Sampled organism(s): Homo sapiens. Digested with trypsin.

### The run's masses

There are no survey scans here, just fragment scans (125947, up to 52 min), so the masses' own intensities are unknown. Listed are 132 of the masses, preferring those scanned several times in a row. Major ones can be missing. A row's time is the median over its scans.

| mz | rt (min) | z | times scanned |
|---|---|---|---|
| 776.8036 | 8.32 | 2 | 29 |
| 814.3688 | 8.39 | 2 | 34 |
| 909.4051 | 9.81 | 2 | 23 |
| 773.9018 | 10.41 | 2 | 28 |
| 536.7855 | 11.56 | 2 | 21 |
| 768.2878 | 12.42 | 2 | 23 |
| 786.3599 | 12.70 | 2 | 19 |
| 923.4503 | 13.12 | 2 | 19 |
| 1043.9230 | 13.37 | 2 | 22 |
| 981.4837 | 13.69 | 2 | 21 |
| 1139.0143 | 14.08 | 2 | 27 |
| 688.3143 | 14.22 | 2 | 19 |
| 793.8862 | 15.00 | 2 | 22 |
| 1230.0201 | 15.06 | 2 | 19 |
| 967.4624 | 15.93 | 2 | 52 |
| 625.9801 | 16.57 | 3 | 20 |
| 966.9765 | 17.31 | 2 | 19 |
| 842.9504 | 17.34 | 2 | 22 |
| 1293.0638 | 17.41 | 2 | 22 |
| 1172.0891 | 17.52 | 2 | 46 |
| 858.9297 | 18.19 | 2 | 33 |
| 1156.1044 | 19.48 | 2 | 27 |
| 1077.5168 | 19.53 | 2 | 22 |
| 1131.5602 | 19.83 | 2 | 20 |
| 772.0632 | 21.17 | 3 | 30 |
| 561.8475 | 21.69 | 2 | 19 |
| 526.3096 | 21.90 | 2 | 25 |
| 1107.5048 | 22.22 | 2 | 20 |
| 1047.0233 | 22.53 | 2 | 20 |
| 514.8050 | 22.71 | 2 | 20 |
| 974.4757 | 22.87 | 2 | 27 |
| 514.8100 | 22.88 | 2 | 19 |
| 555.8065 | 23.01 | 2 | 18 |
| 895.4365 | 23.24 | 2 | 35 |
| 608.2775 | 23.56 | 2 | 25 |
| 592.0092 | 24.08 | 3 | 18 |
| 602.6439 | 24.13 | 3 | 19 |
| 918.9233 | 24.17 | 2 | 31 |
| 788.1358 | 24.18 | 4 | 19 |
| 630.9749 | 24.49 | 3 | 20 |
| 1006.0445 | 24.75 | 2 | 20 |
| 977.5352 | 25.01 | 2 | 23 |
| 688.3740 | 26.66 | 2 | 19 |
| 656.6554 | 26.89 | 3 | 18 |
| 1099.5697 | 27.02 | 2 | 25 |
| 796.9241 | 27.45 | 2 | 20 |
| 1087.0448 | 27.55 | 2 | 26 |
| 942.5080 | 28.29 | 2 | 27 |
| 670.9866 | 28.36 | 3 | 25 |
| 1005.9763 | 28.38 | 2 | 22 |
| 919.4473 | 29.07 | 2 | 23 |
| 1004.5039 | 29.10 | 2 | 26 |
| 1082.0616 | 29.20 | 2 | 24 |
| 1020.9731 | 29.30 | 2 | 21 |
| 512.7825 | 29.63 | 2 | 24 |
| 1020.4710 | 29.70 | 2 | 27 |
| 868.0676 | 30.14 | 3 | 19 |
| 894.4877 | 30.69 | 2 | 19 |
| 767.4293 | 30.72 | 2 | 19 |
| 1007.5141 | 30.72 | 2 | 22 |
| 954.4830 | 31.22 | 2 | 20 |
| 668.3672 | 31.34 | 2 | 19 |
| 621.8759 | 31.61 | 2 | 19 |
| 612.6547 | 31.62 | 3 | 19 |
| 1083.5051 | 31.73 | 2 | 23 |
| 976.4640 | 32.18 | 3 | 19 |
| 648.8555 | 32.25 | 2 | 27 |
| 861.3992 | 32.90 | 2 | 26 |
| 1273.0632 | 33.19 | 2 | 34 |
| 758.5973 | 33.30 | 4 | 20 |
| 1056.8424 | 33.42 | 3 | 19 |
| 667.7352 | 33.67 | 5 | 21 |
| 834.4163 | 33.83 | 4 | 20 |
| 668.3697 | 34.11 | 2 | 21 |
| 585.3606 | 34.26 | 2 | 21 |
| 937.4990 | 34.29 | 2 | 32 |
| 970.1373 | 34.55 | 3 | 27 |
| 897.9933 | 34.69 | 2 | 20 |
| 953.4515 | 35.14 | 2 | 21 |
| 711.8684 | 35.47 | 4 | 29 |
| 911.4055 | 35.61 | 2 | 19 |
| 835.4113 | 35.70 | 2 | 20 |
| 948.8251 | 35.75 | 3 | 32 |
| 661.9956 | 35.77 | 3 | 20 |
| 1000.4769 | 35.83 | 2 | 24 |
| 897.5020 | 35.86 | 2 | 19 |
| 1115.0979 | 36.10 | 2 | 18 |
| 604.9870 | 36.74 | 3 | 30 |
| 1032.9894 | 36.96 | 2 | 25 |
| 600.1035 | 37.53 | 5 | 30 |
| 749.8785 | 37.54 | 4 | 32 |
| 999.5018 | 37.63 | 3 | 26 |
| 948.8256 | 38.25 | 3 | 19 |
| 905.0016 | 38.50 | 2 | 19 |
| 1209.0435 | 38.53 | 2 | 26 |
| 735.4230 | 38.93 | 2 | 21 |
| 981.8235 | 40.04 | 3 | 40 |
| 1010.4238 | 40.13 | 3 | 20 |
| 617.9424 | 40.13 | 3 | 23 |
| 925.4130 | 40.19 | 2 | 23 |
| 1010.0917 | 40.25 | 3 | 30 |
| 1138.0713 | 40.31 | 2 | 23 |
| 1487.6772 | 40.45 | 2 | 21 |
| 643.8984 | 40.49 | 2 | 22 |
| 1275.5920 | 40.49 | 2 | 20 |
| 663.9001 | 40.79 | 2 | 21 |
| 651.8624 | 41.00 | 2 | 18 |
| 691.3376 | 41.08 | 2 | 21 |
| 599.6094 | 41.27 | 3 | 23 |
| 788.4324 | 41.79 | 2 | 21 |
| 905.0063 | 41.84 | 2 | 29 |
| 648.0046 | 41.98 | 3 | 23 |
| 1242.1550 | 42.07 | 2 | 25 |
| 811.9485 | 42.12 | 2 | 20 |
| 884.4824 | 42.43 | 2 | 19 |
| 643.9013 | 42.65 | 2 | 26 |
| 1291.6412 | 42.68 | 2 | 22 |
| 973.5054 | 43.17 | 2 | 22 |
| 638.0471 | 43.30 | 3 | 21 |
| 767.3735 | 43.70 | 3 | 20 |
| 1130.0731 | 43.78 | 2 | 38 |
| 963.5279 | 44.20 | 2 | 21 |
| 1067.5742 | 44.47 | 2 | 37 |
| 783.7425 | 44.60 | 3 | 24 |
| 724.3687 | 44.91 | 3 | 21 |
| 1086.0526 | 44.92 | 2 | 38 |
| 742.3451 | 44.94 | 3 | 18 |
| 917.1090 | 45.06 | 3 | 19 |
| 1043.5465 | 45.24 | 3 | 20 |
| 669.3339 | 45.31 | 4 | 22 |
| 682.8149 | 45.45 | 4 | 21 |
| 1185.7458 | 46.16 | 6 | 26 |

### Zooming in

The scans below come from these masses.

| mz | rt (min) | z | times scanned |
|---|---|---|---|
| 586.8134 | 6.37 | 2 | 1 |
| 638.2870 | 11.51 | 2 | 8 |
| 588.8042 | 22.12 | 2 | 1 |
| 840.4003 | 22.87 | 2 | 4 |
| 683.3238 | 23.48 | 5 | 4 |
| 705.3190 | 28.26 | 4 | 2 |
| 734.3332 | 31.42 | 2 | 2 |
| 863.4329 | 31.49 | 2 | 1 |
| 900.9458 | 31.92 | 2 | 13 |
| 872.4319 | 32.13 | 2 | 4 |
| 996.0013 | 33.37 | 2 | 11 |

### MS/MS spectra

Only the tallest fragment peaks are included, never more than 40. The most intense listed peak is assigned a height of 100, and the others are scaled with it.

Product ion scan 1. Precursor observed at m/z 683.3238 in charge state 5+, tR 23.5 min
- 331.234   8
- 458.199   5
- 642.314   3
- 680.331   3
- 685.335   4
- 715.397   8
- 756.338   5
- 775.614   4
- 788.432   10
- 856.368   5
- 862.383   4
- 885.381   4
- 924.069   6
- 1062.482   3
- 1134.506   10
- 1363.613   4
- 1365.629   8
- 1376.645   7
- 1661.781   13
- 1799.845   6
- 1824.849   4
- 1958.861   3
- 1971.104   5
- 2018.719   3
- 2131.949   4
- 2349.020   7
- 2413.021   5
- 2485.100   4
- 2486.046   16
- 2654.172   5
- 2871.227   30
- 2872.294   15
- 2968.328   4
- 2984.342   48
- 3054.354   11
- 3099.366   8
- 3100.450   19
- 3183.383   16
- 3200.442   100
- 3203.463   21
Peptide: unknown

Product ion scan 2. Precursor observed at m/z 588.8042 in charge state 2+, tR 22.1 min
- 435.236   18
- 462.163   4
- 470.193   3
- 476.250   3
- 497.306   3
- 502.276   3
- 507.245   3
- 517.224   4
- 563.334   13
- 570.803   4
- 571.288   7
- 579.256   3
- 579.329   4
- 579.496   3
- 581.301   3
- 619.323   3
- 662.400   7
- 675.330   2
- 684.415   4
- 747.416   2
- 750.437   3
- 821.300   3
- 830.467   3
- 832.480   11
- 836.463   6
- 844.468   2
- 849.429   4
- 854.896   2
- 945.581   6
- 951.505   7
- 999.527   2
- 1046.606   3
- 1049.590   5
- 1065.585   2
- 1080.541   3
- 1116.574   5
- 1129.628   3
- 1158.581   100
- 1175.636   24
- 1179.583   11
Peptide: QPDSSVKPYR
Posterior probability: 99%
Interpreted peaks:
435.236: y3
563.334: y4
662.400: y5
836.463: y7
476.250: y8^2+

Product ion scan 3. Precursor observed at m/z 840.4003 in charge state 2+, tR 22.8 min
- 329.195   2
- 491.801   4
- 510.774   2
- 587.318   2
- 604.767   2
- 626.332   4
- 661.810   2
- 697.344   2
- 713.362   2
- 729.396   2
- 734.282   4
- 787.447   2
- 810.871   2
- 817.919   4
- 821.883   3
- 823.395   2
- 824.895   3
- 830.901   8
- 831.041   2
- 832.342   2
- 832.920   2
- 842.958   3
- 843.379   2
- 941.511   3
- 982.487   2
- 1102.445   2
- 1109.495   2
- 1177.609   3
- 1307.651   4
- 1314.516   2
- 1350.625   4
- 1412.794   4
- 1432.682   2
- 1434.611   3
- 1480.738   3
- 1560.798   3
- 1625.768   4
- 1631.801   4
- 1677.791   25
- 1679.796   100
Peptide: C(pyrocam)TKPDLSNGYISDVK
Posterior probability: 40%
Interpreted peaks:
982.487: y9
1307.651: y12
1434.611: b13
1102.445: b10-17
1679.796: precursor

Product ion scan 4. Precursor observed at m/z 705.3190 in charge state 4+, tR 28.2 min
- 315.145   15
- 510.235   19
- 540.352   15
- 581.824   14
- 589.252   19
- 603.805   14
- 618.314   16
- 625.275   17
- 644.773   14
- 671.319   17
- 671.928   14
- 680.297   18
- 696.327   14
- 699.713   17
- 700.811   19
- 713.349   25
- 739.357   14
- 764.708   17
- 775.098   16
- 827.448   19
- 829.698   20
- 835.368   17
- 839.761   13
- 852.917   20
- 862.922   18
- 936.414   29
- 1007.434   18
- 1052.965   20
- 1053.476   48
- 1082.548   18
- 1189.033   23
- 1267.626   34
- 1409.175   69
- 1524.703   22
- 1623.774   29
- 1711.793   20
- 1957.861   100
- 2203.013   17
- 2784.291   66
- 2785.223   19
Peptide: not identified

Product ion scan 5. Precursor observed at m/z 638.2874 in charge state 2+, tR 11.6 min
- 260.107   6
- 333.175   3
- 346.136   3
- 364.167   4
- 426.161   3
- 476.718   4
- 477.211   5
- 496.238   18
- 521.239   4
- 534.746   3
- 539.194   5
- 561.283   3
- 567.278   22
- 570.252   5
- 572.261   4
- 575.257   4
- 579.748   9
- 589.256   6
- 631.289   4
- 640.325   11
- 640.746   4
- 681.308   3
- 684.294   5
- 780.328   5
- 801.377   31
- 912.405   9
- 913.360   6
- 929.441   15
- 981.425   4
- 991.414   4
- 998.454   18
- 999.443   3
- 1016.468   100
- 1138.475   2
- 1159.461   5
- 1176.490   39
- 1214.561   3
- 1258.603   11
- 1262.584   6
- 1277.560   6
Peptide: VC(cam)SQYAAYGEK
Posterior probability: 99%
Interpreted peaks:
333.175: y3
496.238: y4
567.278: y5
801.377: y7
929.441: y8
1016.468: y9
1176.490: y10
260.107: b2
780.328: b7
912.405: y8-17
998.454: y9-18
999.443: y9-17
1159.461: y10-17
579.748: y10-18^2+
539.194: internal-C(cam)SQY

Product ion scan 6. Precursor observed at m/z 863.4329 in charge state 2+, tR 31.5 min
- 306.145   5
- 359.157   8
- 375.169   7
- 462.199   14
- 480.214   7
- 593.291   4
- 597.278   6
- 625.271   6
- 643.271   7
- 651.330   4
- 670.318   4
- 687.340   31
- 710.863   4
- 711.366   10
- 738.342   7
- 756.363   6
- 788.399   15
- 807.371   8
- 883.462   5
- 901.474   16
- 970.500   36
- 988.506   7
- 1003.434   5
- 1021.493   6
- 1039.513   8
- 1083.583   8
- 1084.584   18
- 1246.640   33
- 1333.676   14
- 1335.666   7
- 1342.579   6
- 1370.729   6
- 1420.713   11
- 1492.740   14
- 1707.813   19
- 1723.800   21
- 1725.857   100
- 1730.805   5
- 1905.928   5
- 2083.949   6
Peptide: YAASSYLS(-h2o)LTPEQWK
Posterior probability: 90%
Interpreted peaks:
687.340: y5
788.399: y6
901.474: y7
970.500: y8
1083.583: y9
1246.640: y10
1333.676: y11
1420.713: y12
710.863: y12^2+
306.145: b3
480.214: b5
643.271: b6
756.363: b7
1039.513: b10
670.318: y5-17
883.462: y7-18
375.169: b4-18
462.199: b5-18
625.271: b6-18
738.342: b7-18
807.371: b8-18
1021.493: b10-18
1725.857: precursor

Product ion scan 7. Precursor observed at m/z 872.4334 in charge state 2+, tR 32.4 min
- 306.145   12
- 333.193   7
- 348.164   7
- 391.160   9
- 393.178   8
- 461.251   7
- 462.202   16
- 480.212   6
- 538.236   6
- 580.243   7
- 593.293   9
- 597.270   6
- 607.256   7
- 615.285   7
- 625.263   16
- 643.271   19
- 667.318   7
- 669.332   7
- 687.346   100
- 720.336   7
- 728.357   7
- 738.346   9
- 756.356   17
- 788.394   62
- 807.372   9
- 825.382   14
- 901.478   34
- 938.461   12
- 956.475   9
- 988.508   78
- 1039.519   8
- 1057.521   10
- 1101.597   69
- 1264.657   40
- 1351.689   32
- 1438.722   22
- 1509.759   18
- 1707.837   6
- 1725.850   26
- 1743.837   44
Compared with scan 6, this peptide measures about 18.00 Da heavier. The peaks in common include scan 6's b3, b5, b6, b7, y5, y6 and y7. Shifted by that mass: scan 6's b10 to 1057.521, y8 to 988.508, y9 to 1101.597, y10 to 1264.657, y11 to 1351.689.
Peptide: YAASSYLSLTPEQWK
Posterior probability: 99%
Interpreted peaks:
333.193: y2
461.251: y3
687.346: y5
788.394: y6
901.478: y7
988.508: y8
1101.597: y9
1264.657: y10
1351.689: y11
1438.722: y12
1509.759: y13
306.145: b3
393.178: b4
480.212: b5
643.271: b6
756.356: b7
956.475: b9
1057.521: b10
669.332: y5-18
462.202: b5-18
625.263: b6-18
738.346: b7-18
825.382: b8-18
938.461: b9-18
1039.519: b10-18
728.357: a7

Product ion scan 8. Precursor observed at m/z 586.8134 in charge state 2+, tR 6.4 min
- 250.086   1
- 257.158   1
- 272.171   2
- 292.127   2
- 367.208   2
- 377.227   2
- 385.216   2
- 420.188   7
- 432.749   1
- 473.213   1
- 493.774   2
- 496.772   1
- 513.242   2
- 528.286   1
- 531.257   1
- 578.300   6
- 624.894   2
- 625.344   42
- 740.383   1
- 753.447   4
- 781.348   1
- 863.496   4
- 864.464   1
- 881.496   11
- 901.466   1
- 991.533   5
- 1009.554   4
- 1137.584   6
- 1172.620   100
Peptide: YQQKPGQAPR
Posterior probability: 99%
Interpreted peaks:
272.171: y2
528.286: y5
625.344: y6
753.447: y7
377.227: y7^2+
881.496: y8
1009.554: y9
292.127: b2
420.188: b3
901.466: b8
864.464: y8-17
496.772: y9-17^2+
531.257: b4-17
578.300: precursor-17^2+
1172.620: precursor

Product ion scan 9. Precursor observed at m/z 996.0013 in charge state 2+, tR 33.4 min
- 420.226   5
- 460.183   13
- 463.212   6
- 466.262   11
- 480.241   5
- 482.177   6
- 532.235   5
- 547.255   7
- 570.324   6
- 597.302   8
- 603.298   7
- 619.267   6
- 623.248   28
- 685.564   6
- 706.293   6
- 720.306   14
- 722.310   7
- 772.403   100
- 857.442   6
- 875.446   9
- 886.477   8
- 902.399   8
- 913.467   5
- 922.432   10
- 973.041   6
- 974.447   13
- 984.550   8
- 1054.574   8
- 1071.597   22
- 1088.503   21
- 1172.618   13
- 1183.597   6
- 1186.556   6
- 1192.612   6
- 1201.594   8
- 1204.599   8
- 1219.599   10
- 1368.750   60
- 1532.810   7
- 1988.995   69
Peptide: AC(cam)LDYPVTSVLPPASLC(cam)K
Posterior probability: 90%
Interpreted peaks:
420.226: y3
772.403: y7
984.550: y9
1071.597: y10
1172.618: y11
1368.750: y13
460.183: b4
623.248: b5
720.306: b6
1219.599: b11
902.399: b8-18
1088.503: b10-18
1201.594: b11-18
466.262: internal-PPASL

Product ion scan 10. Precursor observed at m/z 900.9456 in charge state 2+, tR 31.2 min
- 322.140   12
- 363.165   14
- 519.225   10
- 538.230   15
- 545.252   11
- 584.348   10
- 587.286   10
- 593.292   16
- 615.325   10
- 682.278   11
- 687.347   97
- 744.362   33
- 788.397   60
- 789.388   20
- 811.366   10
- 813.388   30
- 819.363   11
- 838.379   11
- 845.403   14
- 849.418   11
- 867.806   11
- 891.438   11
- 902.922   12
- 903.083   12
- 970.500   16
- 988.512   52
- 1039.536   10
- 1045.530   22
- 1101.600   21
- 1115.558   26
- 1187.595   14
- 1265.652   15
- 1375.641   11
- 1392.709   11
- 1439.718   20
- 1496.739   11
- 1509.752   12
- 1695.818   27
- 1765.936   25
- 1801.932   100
Peptide: (cam)-YAASSYLSLTPEQWK
Posterior probability: 40%
Interpreted peaks:
687.347: y5
788.397: y6
988.512: y8
1101.600: y9
1509.752: y13
363.165: b3
813.388: b7
970.500: y8-18
519.225: b5-18
682.278: b6-18

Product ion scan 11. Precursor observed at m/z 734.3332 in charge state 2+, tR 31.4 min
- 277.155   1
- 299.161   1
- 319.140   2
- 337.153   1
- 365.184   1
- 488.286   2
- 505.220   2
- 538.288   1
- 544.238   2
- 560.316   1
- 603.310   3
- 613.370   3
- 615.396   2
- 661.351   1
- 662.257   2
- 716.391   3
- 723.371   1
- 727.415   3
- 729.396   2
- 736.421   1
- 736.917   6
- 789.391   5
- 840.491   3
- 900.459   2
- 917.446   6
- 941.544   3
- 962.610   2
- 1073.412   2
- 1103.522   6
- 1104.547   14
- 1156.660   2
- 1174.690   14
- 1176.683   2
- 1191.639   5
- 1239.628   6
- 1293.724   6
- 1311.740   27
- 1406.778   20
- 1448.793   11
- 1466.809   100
Peptide: GSGYWQWDELAR
Posterior probability: 90%
Interpreted peaks:
488.286: y4
603.310: y5
789.391: y6
917.446: y7
1103.522: y8
662.257: b6-17
Probable second peptide in the scan: YLSYTLNPDLIR (2+, m/z 734.40): b2 277.155, y5 613.370, y6 727.415, y7 840.491, y8 941.544, y10 1191.639

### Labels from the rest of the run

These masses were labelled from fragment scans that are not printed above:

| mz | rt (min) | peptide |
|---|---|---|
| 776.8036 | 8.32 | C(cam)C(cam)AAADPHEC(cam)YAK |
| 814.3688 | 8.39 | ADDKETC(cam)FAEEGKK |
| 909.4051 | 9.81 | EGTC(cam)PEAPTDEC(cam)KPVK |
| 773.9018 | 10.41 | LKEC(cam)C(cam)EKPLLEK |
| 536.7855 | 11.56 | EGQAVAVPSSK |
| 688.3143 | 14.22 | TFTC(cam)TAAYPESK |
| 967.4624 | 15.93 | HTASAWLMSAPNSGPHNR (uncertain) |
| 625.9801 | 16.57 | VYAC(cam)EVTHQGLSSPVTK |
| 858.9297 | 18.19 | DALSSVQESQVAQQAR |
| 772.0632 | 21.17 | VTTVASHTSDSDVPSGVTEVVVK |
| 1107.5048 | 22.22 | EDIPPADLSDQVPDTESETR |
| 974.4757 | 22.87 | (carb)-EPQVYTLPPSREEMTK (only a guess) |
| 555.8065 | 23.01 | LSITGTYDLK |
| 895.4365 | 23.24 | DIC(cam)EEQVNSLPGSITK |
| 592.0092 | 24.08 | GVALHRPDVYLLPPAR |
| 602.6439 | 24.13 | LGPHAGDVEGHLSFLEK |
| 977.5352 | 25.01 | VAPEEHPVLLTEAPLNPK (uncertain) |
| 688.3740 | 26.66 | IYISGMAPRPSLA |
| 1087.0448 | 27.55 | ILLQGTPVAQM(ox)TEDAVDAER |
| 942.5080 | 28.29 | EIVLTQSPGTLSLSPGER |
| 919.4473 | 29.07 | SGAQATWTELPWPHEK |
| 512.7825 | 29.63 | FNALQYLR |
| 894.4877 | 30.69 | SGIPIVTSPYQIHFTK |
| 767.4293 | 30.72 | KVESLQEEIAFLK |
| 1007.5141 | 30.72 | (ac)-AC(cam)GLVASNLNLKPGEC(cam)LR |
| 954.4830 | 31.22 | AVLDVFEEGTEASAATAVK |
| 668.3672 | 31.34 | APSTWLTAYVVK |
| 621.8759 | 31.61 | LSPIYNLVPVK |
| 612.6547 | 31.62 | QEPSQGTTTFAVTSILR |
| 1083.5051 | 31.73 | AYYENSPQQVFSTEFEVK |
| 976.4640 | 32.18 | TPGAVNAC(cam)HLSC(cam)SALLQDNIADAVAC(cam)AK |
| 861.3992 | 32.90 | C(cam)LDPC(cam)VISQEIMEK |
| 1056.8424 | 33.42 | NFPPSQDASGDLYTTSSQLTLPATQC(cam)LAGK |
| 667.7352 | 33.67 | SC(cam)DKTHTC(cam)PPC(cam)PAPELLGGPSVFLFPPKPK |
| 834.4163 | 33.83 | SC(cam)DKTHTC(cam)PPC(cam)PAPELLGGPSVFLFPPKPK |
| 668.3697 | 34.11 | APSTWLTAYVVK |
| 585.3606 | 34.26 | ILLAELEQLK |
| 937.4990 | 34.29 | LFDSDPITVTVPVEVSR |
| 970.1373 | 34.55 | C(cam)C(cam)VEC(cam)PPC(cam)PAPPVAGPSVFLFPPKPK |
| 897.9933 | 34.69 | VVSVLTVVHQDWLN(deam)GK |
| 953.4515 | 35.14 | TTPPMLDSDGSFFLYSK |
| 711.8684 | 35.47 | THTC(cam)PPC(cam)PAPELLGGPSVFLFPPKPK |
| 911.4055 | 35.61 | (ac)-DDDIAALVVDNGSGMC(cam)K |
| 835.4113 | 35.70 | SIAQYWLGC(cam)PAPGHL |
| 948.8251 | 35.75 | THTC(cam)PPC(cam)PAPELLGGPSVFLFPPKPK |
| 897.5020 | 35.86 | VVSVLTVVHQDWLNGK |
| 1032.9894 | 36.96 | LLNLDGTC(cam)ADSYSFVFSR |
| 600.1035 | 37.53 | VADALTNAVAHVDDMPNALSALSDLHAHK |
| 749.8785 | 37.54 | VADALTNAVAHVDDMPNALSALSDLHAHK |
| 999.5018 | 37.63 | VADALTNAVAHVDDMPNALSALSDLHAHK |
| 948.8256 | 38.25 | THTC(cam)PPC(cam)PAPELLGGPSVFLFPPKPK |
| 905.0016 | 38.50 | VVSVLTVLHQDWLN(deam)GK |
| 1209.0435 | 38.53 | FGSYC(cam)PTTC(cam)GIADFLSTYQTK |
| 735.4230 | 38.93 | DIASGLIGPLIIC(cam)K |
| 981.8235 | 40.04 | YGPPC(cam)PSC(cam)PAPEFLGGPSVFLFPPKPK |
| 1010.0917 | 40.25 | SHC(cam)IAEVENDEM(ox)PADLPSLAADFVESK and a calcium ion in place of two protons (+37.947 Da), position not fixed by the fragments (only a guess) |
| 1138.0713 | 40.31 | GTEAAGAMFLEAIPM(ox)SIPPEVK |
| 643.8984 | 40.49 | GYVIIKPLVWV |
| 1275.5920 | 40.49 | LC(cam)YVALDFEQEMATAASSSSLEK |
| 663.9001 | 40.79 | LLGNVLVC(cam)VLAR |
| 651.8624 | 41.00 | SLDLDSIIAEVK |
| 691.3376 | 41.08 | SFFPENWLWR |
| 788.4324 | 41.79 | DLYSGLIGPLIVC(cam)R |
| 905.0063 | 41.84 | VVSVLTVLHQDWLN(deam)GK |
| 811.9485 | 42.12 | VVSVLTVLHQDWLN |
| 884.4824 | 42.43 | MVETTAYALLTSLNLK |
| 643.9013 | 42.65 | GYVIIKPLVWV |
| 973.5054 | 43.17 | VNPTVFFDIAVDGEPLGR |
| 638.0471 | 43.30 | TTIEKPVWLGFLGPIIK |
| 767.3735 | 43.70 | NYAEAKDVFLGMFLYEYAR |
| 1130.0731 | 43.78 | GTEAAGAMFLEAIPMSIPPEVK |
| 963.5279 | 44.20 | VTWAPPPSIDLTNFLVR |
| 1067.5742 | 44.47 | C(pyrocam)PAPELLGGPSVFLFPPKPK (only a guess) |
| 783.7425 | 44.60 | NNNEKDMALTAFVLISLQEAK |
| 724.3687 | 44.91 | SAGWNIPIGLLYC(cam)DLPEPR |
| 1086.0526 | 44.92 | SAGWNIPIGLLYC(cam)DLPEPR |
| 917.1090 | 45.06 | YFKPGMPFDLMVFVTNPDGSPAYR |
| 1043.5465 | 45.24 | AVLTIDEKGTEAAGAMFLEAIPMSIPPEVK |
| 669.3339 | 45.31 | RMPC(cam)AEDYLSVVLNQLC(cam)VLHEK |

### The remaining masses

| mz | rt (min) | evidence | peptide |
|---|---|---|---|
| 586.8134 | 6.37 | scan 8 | YQQKPGQAPR |
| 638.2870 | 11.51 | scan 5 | VC(cam)SQYAAYGEK |
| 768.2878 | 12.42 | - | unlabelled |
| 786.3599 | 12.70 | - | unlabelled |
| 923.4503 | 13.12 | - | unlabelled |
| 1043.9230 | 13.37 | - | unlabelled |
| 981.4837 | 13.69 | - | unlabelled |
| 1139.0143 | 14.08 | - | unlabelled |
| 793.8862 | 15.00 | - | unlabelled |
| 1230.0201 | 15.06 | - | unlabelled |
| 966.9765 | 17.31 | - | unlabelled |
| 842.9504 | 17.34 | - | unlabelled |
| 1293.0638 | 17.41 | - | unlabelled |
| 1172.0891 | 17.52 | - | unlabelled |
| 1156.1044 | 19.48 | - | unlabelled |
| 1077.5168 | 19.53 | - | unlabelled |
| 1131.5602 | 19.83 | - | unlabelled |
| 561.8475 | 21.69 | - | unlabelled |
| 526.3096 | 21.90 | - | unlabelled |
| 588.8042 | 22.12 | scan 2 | QPDSSVKPYR |
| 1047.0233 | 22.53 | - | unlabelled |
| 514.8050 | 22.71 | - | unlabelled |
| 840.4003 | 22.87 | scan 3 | C(pyrocam)TKPDLSNGYISDVK (only a guess) |
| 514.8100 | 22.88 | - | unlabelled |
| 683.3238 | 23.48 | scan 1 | unlabelled |
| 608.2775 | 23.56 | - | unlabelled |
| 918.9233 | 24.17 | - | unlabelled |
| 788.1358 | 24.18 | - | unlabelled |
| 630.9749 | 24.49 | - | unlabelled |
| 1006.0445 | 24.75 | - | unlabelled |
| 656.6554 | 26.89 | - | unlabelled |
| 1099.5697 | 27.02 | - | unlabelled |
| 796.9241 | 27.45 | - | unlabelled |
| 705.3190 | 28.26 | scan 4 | unlabelled |
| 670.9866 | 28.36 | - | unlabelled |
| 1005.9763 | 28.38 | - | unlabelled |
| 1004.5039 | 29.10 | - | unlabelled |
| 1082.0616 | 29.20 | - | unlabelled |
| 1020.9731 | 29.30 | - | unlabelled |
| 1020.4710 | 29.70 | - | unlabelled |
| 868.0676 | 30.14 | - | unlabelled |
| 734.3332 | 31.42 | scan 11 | GSGYWQWDELAR |
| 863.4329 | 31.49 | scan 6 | YAASSYLS(-h2o)LTPEQWK |
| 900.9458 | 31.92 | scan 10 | (cam)-YAASSYLSLTPEQWK (only a guess) |
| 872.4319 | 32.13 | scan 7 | YAASSYLSLTPEQWK |
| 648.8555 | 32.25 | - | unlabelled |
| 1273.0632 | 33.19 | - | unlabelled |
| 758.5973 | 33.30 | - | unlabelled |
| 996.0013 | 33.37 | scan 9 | AC(cam)LDYPVTSVLPPASLC(cam)K |
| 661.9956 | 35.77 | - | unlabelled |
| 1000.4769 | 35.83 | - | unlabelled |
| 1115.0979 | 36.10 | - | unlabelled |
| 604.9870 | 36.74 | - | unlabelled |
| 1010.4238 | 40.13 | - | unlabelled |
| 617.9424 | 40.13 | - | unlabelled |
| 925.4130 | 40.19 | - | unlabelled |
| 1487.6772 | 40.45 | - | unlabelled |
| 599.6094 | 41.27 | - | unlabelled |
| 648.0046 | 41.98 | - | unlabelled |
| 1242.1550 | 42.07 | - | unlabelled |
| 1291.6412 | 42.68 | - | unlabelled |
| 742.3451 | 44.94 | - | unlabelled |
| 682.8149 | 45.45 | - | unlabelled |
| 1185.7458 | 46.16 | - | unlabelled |